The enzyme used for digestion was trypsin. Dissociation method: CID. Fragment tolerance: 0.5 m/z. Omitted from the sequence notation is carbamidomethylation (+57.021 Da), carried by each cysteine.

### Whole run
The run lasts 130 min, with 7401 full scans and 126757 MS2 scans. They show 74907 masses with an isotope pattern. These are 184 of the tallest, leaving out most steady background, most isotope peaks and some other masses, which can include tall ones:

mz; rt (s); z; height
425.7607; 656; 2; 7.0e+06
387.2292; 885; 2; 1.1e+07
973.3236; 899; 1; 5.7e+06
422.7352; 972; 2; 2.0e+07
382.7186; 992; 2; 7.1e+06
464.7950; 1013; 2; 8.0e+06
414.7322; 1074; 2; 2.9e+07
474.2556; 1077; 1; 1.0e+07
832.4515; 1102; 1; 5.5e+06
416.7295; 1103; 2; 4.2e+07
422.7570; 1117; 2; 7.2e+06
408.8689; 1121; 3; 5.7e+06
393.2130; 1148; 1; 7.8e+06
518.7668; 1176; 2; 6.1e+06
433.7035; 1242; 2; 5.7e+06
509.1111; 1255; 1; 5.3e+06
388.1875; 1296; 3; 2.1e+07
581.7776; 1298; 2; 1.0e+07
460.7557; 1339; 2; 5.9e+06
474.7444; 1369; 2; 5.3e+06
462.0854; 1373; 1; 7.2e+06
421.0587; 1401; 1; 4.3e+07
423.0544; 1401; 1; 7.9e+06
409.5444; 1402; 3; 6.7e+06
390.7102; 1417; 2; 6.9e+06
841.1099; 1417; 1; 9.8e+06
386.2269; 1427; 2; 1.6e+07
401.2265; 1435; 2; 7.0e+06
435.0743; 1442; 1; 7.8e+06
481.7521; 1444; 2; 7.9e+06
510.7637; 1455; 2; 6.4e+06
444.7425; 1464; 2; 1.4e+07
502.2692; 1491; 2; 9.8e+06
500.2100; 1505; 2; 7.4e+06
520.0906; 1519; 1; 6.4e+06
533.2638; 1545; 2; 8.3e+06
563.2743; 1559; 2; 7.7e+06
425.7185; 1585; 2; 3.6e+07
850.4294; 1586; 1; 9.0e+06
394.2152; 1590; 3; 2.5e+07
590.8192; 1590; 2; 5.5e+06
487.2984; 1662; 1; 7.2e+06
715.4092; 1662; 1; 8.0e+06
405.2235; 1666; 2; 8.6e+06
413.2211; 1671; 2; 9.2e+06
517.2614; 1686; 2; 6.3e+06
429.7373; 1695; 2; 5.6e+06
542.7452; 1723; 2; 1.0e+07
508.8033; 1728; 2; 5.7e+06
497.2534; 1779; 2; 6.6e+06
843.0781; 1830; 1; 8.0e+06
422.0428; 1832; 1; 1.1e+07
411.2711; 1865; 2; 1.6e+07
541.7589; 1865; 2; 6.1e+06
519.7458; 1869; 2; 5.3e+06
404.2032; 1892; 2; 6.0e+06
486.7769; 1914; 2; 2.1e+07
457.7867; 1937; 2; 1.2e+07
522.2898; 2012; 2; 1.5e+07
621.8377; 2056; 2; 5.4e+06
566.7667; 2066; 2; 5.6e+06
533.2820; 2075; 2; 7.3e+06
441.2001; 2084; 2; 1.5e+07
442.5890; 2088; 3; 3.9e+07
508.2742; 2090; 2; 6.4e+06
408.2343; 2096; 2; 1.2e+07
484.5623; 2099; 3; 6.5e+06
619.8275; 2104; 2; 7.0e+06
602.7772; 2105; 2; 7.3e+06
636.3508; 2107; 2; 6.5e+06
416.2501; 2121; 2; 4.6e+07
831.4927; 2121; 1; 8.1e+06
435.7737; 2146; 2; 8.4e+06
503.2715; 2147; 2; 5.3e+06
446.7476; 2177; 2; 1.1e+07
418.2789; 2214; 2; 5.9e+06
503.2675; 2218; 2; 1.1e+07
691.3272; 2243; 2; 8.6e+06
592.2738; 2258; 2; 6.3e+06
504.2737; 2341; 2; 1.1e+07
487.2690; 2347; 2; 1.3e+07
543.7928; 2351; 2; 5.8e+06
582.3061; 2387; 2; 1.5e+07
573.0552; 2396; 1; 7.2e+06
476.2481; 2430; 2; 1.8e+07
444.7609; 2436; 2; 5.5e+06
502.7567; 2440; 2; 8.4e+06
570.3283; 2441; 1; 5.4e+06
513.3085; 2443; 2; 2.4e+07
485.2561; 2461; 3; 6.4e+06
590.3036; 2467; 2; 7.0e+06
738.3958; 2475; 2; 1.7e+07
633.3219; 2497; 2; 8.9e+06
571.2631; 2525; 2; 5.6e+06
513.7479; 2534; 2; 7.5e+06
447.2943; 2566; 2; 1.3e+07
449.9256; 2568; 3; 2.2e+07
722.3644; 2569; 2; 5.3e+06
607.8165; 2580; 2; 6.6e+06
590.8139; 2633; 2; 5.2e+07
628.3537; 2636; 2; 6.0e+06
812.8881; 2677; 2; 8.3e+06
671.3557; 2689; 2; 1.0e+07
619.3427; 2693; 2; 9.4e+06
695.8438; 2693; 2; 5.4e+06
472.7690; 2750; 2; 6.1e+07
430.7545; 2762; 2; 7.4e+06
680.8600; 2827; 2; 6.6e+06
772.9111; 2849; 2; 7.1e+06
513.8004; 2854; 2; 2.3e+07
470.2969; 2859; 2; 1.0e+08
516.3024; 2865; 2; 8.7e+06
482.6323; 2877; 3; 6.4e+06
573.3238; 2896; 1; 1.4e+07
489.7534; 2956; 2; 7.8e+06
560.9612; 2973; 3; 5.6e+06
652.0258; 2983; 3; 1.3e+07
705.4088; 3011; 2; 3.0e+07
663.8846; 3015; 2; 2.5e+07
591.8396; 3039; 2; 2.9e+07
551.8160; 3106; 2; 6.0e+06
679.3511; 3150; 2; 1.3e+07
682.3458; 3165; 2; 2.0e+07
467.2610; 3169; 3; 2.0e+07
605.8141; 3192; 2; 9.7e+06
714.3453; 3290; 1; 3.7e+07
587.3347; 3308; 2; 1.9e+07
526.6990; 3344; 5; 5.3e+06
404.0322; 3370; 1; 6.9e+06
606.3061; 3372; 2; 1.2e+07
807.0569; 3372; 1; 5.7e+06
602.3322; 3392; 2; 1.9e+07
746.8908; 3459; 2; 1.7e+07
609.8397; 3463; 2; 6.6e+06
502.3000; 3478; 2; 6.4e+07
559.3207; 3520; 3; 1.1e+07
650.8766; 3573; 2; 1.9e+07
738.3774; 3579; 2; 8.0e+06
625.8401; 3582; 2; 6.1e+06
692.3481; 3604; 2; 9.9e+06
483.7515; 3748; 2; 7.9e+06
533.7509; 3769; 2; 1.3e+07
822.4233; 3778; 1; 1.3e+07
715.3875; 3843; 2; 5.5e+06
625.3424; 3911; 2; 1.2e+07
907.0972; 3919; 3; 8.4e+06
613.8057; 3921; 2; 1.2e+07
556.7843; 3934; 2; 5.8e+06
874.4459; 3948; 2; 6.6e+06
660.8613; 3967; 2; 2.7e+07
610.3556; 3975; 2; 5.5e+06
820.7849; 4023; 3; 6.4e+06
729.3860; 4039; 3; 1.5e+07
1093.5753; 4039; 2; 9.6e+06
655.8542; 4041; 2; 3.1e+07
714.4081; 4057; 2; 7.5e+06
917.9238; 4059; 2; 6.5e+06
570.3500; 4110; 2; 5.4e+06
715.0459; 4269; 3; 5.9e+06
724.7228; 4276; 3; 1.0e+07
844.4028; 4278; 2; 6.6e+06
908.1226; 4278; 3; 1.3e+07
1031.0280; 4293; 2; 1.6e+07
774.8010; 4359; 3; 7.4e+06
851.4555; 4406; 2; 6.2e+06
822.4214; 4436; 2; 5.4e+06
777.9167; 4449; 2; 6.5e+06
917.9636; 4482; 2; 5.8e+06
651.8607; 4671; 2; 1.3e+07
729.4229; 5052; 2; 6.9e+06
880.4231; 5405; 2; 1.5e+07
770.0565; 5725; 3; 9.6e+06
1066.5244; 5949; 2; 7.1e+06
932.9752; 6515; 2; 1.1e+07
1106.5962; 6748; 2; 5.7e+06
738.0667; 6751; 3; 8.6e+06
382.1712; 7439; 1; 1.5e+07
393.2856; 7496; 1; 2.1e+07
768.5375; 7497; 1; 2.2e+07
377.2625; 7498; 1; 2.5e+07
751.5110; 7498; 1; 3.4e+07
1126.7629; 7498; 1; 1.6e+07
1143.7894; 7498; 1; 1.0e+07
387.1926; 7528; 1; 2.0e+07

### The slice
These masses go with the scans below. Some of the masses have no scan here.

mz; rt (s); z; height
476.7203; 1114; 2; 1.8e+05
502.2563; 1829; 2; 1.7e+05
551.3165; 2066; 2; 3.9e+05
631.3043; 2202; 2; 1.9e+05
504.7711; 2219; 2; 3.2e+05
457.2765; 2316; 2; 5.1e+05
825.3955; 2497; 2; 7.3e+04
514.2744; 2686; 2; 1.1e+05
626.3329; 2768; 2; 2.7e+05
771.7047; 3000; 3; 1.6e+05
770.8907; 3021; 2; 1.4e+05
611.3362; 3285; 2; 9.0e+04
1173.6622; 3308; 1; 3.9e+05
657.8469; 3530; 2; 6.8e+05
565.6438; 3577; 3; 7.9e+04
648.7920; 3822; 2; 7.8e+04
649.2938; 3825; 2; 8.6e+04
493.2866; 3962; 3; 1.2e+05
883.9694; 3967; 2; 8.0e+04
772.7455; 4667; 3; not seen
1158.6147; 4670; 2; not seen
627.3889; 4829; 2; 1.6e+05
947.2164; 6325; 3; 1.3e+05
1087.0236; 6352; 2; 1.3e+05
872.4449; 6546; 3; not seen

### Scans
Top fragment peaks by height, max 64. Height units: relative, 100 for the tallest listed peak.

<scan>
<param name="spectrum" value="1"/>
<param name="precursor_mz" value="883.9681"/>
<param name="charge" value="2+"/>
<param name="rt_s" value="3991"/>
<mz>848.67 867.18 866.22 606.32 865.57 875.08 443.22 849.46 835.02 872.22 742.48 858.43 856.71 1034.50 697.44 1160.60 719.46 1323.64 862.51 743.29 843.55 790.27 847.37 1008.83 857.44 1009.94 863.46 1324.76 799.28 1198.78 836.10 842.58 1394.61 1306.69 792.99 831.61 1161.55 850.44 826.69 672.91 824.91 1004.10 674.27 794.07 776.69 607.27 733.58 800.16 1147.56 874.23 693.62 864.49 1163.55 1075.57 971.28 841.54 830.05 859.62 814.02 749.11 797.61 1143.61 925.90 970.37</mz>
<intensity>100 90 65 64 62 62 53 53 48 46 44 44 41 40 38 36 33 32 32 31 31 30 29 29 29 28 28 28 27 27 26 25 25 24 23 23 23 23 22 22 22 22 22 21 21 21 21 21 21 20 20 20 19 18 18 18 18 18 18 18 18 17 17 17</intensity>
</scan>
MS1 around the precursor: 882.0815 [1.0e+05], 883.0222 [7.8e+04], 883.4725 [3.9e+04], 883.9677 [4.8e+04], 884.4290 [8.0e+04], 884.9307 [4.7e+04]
Annotation:
443.22 y4
606.32 y5 +Y
1163.55 y10
674.27 b7
1160.60 b11
1323.64 b12 +Y
857.44 b9-H2O
858.43 b9-NH3
1143.61 b11-NH3
1306.69 b12-NH3
607.27 y5 M+1
859.62 b9-NH3 M+1
1161.55 b11 M+1
1324.76 b12 M+1
Proposed sequence: GTVVFVANSWVYPQAK picked at isotope +1, 70%

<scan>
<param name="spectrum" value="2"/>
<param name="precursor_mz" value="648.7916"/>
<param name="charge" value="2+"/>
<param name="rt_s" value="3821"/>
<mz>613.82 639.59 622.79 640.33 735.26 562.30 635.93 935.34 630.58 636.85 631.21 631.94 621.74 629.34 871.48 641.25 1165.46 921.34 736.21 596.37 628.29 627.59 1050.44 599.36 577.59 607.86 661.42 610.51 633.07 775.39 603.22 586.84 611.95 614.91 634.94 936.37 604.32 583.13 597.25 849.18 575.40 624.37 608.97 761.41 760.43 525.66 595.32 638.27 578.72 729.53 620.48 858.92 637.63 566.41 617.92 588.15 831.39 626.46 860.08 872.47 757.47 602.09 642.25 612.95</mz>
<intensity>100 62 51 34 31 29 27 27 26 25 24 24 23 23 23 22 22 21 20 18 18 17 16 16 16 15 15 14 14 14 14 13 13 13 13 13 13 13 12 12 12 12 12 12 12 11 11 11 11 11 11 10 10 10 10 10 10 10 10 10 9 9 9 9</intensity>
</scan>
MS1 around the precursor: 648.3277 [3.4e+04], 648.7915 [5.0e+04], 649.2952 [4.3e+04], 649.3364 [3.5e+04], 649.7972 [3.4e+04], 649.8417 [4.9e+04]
Annotation:
735.26 y6
921.34 y8 +GE
562.30 b5
935.34 b8 +CNV
1050.44 b9 +D
1165.46 b10 +D
639.59 p-H2O++
936.37 b8 M+1
Proposed sequence: VYLGECNVDDL, 99%

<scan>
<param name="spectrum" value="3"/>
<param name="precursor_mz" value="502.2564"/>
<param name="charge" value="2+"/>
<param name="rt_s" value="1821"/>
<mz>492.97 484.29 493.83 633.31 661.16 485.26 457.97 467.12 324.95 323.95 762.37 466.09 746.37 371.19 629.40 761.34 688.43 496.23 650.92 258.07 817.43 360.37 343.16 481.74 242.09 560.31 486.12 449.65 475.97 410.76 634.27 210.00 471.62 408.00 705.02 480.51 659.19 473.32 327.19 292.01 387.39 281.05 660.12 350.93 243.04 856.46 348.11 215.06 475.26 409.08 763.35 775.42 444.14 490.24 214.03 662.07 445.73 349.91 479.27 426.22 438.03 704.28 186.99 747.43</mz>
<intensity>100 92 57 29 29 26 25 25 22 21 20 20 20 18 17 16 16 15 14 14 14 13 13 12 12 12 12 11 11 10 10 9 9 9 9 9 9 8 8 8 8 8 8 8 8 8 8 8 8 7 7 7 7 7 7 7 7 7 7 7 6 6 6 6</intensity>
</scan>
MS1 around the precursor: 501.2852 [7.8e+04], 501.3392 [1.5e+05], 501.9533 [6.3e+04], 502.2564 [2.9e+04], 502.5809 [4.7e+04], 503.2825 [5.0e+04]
Annotation:
348.11 y3 +NSK
633.31 y6 +DGL
746.37 y7 +I
817.43 y8 +A
186.99 b2 +DA
258.07 b3 +A
371.19 b4 +I
444.14 y4-NH3
343.16 a4
492.97 p-H2O++
634.27 y6 M+1
747.43 y7 M+1
Proposed sequence: DAAIDGLNSK, 65%

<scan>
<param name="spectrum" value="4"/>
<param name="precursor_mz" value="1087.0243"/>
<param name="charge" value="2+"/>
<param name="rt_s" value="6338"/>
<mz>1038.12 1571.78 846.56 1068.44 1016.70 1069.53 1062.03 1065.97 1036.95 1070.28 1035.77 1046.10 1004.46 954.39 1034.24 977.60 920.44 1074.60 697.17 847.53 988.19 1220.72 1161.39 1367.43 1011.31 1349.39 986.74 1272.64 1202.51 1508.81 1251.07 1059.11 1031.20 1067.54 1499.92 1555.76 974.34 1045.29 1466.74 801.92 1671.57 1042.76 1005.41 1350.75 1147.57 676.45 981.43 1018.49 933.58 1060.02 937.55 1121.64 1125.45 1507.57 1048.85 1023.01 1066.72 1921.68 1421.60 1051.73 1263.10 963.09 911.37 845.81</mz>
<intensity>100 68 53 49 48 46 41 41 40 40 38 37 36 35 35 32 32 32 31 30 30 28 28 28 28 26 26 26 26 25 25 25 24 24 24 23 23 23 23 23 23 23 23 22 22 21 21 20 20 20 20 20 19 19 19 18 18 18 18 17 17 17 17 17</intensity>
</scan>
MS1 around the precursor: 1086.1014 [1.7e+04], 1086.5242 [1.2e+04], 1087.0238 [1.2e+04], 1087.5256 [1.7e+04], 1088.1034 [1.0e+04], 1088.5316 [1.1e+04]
Annotation:
676.45 y6
1202.51 y10
1507.57 y13 +SAF
986.74 y17++
Proposed sequence: SISDVYSAFYEFSSLLESK picked at isotope +1, 40%

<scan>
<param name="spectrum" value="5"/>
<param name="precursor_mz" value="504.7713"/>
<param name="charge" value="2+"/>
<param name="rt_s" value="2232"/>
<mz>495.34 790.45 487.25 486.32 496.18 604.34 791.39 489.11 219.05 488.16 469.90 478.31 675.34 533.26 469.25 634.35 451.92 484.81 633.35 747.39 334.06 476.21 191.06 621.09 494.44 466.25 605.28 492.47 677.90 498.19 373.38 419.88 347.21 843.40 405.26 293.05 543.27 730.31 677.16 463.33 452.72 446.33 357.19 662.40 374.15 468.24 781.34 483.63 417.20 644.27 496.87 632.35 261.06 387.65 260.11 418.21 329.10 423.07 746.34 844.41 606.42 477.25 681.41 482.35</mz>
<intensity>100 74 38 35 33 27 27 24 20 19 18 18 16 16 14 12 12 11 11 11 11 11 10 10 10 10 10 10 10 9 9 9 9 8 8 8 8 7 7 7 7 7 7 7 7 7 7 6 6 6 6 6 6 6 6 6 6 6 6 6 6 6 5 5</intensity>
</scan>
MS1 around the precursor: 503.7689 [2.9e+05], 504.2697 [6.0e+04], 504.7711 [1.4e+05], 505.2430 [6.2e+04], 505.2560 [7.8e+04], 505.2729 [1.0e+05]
Annotation:
260.11 y2 +IK
347.21 y3 +S
446.33 y4 +V
533.26 y5 +S
604.34 y6 +A
675.34 y7 +A
790.45 y8 +D
219.05 b2 +FA
334.06 b3 +D
405.26 b4 +A
476.21 b5 +A
662.40 b7 +SV
843.40 y9-H2O
644.27 b7-H2O
191.06 a2
495.34 p-H2O++
605.28 y6 M+1
791.39 y8 M+1
Proposed sequence: FADAASVSIK, 99%

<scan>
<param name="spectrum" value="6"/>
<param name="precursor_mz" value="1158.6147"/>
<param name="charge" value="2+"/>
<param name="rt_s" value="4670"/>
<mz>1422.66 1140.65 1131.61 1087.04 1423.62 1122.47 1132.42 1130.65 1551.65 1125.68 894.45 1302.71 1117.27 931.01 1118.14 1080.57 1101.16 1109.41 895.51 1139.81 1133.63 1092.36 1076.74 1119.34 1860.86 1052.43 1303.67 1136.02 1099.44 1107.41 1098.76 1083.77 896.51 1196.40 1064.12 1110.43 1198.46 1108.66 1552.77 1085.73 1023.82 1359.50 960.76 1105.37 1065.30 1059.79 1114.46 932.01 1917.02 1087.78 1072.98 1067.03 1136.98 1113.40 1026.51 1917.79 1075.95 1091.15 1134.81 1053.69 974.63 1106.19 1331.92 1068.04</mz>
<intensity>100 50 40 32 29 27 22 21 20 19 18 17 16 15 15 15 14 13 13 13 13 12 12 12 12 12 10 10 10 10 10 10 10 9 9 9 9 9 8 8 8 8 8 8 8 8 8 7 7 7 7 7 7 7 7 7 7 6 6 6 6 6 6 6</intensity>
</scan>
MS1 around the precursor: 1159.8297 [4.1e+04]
Annotation:
1422.66 y14
1551.65 y15 +E
1860.86 y18 +PVL
931.01 y18++
1080.57 y21++ +LVS
894.45 b9
1917.02 b19
895.51 b9 M+1
1423.62 y14 M+1
1552.77 y15 M+1
Proposed sequence: GVLVSPVLEPGATTVDAYFPAGR, 90%

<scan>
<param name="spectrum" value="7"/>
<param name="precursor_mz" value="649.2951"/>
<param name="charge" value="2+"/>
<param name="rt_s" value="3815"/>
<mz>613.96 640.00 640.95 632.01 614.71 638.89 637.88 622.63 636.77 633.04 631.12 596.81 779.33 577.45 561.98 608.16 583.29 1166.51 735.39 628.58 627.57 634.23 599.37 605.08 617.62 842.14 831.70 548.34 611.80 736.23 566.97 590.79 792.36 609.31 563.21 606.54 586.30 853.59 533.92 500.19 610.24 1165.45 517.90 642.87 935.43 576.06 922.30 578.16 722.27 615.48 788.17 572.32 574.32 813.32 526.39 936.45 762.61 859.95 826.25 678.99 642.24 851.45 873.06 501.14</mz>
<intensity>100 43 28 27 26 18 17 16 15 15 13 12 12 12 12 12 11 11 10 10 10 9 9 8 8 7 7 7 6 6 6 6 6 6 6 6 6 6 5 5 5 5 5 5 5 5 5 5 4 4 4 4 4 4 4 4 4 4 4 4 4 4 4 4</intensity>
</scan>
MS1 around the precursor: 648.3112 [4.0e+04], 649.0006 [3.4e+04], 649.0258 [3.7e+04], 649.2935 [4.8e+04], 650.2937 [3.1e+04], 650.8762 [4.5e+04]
Annotation:
735.39 y6
722.27 b6
935.43 b8 +NV
1165.45 b10 +DD
640.00 p-H2O++
736.23 y6 M+1
Proposed sequence: VYLGECNVDDL picked at isotope +1, 50%

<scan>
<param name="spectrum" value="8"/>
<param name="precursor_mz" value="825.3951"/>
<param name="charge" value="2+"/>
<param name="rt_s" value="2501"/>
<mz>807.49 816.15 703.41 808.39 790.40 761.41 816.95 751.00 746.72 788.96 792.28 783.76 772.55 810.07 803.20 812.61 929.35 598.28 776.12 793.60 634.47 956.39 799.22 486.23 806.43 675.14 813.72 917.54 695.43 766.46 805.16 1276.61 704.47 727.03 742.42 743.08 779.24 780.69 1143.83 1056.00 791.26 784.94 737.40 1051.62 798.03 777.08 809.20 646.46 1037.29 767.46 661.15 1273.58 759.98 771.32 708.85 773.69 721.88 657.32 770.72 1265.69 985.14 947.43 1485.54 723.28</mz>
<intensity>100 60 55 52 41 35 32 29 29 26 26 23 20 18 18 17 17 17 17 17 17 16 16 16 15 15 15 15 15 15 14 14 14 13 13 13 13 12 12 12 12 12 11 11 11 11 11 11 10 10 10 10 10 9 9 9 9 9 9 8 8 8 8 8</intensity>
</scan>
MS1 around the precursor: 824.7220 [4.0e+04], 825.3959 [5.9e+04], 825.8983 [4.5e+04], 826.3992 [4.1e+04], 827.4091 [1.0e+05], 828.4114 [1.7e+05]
Annotation:
703.41 y6
917.54 y8 +TI
947.43 b10
1276.61 b13 +TEV
929.35 b10-H2O
704.47 y6 M+1
Proposed sequence: ASSGEDGETITEVNIK, 90%

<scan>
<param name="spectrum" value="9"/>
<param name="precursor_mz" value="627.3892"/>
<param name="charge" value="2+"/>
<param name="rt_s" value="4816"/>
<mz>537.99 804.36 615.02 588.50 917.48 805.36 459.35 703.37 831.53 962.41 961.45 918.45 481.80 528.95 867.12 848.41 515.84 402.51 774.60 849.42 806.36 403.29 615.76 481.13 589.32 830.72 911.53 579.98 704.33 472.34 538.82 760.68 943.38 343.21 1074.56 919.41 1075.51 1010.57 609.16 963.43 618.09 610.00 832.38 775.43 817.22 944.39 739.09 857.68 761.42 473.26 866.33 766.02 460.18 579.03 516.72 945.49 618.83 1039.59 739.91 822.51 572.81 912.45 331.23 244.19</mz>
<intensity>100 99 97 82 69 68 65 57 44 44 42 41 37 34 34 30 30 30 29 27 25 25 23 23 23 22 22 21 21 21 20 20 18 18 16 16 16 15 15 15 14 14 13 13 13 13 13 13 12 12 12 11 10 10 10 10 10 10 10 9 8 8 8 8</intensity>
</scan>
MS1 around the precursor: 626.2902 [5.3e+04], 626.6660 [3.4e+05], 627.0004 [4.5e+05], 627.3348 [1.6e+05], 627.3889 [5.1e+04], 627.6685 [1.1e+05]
Annotation:
244.19 y2 +PK
343.21 y3 +V
1039.59 y9
911.53 b8
1010.57 b9 +V
912.45 b8 M+1
Proposed sequence: TLEELLVLVPK, 90%

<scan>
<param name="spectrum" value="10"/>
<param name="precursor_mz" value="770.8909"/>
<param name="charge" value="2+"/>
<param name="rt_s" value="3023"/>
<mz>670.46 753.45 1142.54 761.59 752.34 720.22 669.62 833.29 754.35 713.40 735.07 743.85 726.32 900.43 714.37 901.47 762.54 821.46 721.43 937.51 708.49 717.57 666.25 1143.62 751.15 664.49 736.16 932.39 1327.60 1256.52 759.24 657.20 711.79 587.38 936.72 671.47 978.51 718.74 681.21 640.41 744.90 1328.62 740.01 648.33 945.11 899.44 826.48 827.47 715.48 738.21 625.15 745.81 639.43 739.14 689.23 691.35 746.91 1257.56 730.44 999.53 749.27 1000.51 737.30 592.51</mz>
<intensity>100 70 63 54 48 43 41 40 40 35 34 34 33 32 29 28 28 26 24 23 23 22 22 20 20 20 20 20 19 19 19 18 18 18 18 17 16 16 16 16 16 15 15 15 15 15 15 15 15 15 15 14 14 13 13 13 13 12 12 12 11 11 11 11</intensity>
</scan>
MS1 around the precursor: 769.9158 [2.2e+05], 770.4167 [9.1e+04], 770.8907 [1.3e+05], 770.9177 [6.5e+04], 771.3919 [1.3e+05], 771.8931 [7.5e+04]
Annotation:
720.22 y6
833.29 y7 +I
932.39 y8 +V
1142.54 y10 +PI
1256.52 y11 +N
1327.60 y12 +A
664.49 y12++
708.49 b7
821.46 b8 +I
726.32 b13++
691.35 b7-NH3
761.59 p-H2O++
1143.62 y10 M+1
1257.56 y11 M+1
1328.62 y12 M+1
Proposed sequence: NVANPIVIDQHYSA, 99%

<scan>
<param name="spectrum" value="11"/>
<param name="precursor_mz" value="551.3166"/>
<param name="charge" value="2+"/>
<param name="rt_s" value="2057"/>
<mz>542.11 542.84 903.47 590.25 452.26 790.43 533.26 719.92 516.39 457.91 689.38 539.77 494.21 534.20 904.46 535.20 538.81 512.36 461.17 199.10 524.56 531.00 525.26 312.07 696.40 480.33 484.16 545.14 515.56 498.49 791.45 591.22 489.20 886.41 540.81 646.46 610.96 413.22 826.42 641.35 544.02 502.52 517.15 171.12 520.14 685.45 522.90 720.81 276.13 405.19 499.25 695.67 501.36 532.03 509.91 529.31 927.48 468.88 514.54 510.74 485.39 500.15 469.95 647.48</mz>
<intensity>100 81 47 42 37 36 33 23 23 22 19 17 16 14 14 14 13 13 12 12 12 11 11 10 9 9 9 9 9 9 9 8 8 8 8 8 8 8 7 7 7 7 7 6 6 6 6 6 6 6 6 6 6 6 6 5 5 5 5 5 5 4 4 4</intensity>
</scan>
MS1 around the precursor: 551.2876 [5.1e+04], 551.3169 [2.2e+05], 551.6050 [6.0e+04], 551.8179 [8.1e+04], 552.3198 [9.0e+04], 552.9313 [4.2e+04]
Annotation:
276.13 y2 +TR
461.17 y4 +NA
590.25 y5 +E
689.38 y6 +V
790.43 y7 +T
903.47 y8 +I
452.26 y8++
199.10 b2 +VV
312.07 b3 +I
413.22 b4 +T
512.36 b5 +V
641.35 b6 +E
826.42 b8 +NA
927.48 b9 +T
886.41 y8-NH3
494.21 b5-H2O
171.12 a2
542.11 p-H2O++
591.22 y5 M+1
791.45 y7 M+1
904.46 y8 M+1
Proposed sequence: VVITVENATR, 99%

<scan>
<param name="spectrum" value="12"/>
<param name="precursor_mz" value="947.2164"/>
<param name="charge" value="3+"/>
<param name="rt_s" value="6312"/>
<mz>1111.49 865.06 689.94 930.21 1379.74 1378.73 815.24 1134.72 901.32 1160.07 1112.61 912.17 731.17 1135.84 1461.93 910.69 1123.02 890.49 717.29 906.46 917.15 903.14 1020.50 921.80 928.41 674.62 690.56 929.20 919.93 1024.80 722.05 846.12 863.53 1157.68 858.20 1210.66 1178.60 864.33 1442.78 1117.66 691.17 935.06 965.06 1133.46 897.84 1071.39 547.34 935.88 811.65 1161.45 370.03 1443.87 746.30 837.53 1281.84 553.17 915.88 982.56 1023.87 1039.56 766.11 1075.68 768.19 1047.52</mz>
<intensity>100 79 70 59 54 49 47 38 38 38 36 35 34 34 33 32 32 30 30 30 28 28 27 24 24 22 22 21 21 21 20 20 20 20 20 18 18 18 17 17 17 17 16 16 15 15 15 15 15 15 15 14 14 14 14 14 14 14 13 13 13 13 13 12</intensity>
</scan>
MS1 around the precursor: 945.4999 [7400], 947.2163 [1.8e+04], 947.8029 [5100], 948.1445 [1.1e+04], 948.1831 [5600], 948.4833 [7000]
Annotation:
1111.49 y10
1210.66 y11 +V
1281.84 y12 +A
1378.73 y13 +P
689.94 y13++
746.30 y14++ +L
901.32 y17++ +PVL
1134.72 y22++
674.62 b14++
731.17 b15++ +L
553.17 b6-H2O
1020.50 b11-H2O
1442.78 b15-H2O
722.05 b15-H2O++
815.24 y7 or b17++
1112.61 y10 M+1
1443.87 b15-H2O M+1
Proposed sequence: ELAASVPAEAVPVLLPAVPAQVLLDSLR picked at isotope +1, 90%

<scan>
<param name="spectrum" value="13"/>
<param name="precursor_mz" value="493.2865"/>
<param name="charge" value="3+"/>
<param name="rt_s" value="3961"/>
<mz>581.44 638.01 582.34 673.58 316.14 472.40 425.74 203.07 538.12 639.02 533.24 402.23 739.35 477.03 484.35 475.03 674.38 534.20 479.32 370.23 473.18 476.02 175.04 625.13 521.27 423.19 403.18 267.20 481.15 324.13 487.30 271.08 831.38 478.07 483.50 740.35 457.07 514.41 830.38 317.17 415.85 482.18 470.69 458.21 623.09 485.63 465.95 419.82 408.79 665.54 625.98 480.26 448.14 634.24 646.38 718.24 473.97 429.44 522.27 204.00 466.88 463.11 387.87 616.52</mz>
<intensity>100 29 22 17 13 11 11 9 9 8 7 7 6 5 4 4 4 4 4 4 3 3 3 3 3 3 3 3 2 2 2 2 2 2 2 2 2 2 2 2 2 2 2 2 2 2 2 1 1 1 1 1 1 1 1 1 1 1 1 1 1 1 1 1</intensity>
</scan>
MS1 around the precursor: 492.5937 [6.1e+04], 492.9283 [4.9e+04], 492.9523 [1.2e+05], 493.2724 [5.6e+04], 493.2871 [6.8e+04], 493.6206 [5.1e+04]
Annotation:
739.35 y6
581.44 y10++
638.01 y11++ +I
425.74 y11+++
673.58 y12++ +A
203.07 b2 +MA
316.14 b3 +I
175.04 a2
740.35 y6 M+1
Proposed sequence: MAIPLLVPHMNLK picked at isotope +1, 99%

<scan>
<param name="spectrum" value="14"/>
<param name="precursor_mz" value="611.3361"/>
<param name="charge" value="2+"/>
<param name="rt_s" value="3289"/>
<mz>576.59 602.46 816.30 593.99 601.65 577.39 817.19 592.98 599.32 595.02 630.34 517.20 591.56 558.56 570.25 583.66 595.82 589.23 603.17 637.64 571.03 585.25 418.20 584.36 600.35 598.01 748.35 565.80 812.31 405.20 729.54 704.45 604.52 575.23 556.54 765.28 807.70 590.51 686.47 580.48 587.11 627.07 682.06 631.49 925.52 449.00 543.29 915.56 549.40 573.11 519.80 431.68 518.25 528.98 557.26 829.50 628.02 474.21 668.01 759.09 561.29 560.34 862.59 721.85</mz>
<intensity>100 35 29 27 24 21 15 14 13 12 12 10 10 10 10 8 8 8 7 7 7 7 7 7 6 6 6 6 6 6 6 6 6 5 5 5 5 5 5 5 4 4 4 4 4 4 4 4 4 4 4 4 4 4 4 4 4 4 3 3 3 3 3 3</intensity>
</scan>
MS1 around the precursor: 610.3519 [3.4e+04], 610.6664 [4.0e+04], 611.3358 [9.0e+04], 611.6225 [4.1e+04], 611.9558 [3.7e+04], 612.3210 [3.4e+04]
Annotation:
418.20 y3 +QDR
517.20 y4 +V
630.34 y5 +L
816.30 y7 +SV
915.56 y8 +V
405.20 b4
704.45 b7 +SVL
474.21 b5-H2O
686.47 b7-H2O
601.65 p-H2O++
518.25 y4 M+1
631.49 y5 M+1
817.19 y7 M+1
Proposed sequence: FSAVSVLVQDR picked at isotope +1, 99%

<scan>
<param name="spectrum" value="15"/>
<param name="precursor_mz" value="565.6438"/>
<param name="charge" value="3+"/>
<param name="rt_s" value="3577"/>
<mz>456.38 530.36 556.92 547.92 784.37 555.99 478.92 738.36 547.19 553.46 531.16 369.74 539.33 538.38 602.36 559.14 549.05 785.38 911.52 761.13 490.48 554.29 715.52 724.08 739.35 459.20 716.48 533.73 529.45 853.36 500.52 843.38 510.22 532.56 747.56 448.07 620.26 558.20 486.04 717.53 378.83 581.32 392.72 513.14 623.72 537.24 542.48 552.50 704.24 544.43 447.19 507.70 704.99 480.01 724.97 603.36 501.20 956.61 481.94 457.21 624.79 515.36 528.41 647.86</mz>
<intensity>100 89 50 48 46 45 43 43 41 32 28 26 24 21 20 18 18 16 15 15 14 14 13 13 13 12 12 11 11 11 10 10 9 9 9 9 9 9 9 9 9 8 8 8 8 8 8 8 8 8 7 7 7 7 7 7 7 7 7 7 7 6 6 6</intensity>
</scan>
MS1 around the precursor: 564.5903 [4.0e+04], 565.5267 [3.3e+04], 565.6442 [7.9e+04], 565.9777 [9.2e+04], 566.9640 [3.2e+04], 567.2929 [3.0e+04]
Annotation:
515.36 y4
602.36 y5 +S
715.52 y6 +L
911.52 y8 +PV
456.38 y8++
513.14 y9++ +I
747.56 y14++
447.19 b5
784.37 b8 +HSI
392.72 b8++
547.19 b11++ +PVL
647.86 b13++ +SN
761.13 b15++ +LL
481.94 b10-H2O++
704.24 y13++ or b14++
603.36 y5 M+1
785.38 b8 M+1
Proposed sequence: SNSASHSIPVLSNLLR, 99%

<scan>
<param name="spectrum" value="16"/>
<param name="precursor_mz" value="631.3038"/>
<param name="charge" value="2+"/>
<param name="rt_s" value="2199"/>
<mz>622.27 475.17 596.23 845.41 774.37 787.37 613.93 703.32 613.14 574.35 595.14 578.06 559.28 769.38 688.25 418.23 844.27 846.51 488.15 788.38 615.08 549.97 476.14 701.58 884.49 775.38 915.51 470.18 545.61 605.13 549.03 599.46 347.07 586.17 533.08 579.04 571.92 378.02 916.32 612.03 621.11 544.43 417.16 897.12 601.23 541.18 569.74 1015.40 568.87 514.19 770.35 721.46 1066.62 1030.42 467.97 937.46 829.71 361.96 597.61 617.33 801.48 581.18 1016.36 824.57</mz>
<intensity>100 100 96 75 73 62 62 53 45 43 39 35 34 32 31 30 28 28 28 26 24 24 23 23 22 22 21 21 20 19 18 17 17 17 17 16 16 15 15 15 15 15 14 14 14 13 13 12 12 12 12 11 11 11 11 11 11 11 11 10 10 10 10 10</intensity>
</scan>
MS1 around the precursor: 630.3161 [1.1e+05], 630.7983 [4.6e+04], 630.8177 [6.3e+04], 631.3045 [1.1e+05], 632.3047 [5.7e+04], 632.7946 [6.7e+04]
Annotation:
347.07 y3 +DGR
418.23 y4 +A
475.17 y5 +G
574.35 y6 +V
703.32 y7 +E
774.37 y8 +A
845.41 y9 +A
417.16 b4
488.15 b5 +A
559.28 b6 +A
688.25 b7 +E
787.37 b8 +V
915.51 b10 +GA
1030.42 b11 +D
470.18 b5-H2O
541.18 b6-H2O
769.38 b8-H2O
622.27 p-H2O++
476.14 y5 M+1
770.35 b8-H2O M+1
775.38 y8 M+1
788.38 b8 M+1
846.51 y9 M+1
916.32 b10 M+1
Proposed sequence: TSDLAAEVGADGR, 99%

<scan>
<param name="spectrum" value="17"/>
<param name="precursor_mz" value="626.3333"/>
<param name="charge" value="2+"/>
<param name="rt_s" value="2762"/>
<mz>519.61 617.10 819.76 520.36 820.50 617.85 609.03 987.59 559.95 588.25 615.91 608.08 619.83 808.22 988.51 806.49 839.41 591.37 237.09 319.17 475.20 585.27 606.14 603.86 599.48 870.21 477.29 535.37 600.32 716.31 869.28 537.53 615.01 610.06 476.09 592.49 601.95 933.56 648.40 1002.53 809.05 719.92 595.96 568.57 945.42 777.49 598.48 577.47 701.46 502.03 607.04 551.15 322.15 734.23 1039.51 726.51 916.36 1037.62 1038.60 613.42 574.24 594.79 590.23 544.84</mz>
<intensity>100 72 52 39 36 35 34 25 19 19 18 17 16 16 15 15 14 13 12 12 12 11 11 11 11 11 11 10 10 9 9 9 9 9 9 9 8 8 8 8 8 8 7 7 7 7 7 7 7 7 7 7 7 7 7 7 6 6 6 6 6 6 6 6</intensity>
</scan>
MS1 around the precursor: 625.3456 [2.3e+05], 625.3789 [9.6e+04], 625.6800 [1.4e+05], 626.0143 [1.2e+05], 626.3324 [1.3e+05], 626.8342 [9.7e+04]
Annotation:
319.17 y3 +TAK
475.20 y5 +GV
588.25 y6 +L
701.46 y7 +L
987.59 y10 +GND
544.84 y11++ +T
322.15 b3 +YTG
551.15 b5 +ND
777.49 b7 +LL
933.56 b9 +GV
916.36 b9-NH3
237.09 a2
617.10 p-H2O++
988.51 y10 M+1
Proposed sequence: YTGNDLLGVTAK, 99%

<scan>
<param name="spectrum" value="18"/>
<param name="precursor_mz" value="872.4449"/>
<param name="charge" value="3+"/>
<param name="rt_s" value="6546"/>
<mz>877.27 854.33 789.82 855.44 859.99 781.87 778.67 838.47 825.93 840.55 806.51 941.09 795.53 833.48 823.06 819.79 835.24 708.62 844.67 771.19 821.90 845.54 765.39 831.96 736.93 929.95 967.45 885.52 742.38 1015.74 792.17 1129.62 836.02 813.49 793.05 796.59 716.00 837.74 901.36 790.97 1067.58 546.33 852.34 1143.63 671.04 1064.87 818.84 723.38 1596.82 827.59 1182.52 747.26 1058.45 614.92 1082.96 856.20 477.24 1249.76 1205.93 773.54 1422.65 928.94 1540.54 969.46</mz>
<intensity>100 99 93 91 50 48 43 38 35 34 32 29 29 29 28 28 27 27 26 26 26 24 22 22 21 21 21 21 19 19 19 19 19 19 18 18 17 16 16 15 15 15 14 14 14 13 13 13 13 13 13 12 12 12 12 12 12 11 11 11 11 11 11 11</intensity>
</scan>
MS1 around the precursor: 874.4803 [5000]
Annotation:
852.34 y17++
1067.58 y22++
765.39 b8
969.46 b10 +FG
1129.62 b11 +C
877.27 b18++
1082.96 b22++
546.33 y5-NH3
747.26 b8-H2O
Proposed sequence: GIM[+15.9949]YGAVGFGCGIVGQGIANLIMTAK picked at isotope +1, 45%

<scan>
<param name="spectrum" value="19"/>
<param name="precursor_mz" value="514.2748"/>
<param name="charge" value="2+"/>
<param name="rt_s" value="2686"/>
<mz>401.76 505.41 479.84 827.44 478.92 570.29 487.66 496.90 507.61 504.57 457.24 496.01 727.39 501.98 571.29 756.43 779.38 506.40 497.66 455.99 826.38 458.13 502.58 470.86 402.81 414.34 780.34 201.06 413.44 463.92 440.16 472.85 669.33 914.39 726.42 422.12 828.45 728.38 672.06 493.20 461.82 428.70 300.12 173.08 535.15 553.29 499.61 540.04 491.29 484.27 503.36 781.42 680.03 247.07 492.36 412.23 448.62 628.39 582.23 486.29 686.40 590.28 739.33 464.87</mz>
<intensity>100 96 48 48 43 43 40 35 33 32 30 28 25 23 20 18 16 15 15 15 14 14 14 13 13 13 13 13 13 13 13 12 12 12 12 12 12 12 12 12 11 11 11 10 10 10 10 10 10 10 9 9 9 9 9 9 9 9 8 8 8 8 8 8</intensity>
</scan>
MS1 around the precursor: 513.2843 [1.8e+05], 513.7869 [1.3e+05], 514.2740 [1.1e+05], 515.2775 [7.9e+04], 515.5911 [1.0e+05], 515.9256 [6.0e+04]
Annotation:
457.24 y4
570.29 y5 +L
669.33 y6 +V
756.43 y7 +S
827.44 y8 +A
414.34 y8++
914.39 y9 +S
201.06 b2 +IS
173.08 a2
440.16 b5-H2O or y4-NH3
505.41 p-H2O++
828.45 y8 M+1
Proposed sequence: ISASVLSDHV, 99%

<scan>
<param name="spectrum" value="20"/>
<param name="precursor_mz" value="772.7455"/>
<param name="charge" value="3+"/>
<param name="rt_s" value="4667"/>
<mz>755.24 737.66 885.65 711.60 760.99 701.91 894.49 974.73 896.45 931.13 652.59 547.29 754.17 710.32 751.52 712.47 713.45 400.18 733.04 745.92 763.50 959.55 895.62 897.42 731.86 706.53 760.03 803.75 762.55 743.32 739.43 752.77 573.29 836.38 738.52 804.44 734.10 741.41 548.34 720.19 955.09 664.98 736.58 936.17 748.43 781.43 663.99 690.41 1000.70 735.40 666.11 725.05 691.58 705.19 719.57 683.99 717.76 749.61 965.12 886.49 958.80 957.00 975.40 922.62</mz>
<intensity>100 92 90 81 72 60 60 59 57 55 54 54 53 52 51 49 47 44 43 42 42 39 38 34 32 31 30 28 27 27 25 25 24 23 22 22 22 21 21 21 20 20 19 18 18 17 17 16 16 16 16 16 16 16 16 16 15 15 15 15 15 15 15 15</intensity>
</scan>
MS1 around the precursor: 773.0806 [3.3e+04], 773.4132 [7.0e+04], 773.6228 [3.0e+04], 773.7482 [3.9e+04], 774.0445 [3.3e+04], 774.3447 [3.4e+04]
Annotation:
400.18 y4
547.29 y5 +F
710.32 y6 +Y
781.43 y7 +A
896.45 y8 +D
931.13 y18++
974.73 y19++ +S
894.49 b9
885.65 b18++
548.34 y5 M+1
895.62 b9 M+1
897.42 y8 M+1
Proposed sequence: GVLVSPVLEPGATTVDAYFPAGR, 90%

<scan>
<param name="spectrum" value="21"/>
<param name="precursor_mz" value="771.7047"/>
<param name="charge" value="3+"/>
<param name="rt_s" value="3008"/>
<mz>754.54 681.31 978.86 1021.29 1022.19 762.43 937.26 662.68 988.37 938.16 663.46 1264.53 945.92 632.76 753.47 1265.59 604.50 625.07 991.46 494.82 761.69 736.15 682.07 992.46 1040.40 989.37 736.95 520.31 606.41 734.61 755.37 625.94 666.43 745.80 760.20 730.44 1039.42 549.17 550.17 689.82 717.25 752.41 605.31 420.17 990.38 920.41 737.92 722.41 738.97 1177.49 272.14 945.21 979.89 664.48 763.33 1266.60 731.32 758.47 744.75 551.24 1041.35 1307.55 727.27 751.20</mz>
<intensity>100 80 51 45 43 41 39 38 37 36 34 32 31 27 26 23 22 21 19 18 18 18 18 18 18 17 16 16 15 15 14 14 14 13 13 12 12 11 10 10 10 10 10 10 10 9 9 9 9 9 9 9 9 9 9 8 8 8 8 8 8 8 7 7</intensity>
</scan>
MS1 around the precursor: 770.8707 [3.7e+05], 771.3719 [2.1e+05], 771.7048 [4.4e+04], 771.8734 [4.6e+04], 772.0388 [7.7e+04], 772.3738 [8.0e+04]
Annotation:
272.14 y2 +PR
762.43 y6
988.37 y8 +PE
494.82 y8++
1264.53 y10 +YI
632.76 y10++
666.43 y17+++
625.07 b6
606.41 b11++
662.68 b12++ +I
1021.29 b18++
1307.55 b12-NH3
989.37 y8 M+1
1265.59 y10 M+1
Proposed sequence: SLDPPDRPVAYIPENTCDPR picked at isotope +1, 70%

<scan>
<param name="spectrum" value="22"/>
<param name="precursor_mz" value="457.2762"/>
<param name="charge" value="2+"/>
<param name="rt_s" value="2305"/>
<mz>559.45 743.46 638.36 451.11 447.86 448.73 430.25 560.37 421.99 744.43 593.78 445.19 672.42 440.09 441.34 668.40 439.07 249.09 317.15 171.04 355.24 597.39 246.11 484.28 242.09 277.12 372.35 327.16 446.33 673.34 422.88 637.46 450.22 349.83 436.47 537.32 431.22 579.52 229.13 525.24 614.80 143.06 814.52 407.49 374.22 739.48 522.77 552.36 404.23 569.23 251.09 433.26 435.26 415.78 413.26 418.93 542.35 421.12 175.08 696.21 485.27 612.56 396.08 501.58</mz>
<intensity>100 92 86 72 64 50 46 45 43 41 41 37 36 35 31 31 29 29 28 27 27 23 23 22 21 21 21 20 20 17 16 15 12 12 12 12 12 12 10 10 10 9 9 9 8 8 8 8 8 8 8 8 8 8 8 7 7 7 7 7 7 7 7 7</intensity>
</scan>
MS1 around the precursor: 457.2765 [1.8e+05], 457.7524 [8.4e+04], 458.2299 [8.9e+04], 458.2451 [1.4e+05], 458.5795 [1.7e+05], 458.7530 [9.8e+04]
Annotation:
175.08 y1 +R
246.11 y2 +A
317.15 y3 +A
430.25 y4 +L
559.45 y5 +E
672.42 y6 +L
743.46 y7 +A
372.35 y7++
814.52 y8 +A
171.04 b2 +VA
242.09 b3 +A
355.24 b4 +L
484.28 b5 +E
597.39 b6 +L
668.40 b7 +A
739.48 b8 +A
229.13 y2-NH3
413.26 y4-NH3
542.35 y5-NH3
143.06 a2
431.22 y4 M+1
485.27 b5 M+1
560.37 y5 M+1
673.34 y6 M+1
744.43 y7 M+1
Proposed sequence: VAALELAAR, 99%

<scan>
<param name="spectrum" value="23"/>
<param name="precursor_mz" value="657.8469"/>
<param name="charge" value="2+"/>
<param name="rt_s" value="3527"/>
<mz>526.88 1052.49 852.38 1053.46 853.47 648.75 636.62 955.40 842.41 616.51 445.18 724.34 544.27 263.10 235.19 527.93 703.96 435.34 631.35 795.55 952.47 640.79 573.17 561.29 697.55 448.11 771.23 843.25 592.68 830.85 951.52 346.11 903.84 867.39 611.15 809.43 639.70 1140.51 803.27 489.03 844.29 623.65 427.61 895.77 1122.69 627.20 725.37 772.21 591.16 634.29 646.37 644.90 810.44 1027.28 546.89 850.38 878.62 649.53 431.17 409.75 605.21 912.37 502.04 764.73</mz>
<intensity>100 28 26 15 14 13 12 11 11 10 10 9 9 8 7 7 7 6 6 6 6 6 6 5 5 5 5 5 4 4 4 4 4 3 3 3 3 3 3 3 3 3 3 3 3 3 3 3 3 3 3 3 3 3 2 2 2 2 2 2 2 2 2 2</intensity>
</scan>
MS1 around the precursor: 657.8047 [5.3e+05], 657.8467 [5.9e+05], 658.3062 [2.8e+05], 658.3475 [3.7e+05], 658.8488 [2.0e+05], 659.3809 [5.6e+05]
Annotation:
561.29 y4
724.34 y5 +Y
852.38 y7 +GA
951.52 y8 +V
1052.49 y9 +T
526.88 y9++
263.10 b2 +YV
1140.51 b10
544.27 y4-NH3
346.11 b3-H2O
445.18 b4-H2O
235.19 a2
648.75 p-H2O++
725.37 y5 M+1
853.47 y7 M+1
1053.46 y9 M+1
Proposed sequence: YVTVGAYCLLR, 95%

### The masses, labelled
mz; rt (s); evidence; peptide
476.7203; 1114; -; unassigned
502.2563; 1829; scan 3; DAAIDGLNSK (uncertain)
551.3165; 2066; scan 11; VVITVENATR
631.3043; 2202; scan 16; TSDLAAEVGADGR
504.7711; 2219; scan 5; FADAASVSIK
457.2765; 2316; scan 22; VAALELAAR
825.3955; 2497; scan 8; ASSGEDGETITEVNIK
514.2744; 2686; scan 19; ISASVLSDHV
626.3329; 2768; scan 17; YTGNDLLGVTAK
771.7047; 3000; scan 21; SLDPPDRPVAYIPENTCDPR picked at isotope +1 (uncertain)
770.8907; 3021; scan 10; NVANPIVIDQHYSA
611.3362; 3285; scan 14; FSAVSVLVQDR picked at isotope +1
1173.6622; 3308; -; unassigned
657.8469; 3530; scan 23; YVTVGAYCLLR
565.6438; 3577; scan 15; SNSASHSIPVLSNLLR
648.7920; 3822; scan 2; VYLGECNVDDL
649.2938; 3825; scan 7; VYLGECNVDDL picked at isotope +1 (only a guess)
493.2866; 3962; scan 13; MAIPLLVPHMNLK picked at isotope +1
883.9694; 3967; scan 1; GTVVFVANSWVYPQAK picked at isotope +1 (uncertain)
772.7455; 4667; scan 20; GVLVSPVLEPGATTVDAYFPAGR
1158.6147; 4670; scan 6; GVLVSPVLEPGATTVDAYFPAGR
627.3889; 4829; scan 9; TLEELLVLVPK
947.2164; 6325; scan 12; ELAASVPAEAVPVLLPAVPAQVLLDSLR picked at isotope +1
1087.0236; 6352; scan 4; SISDVYSAFYEFSSLLESK picked at isotope +1 (only a guess)
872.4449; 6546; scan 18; GIM[+15.9949]YGAVGFGCGIVGQGIANLIMTAK picked at isotope +1 (only a guess)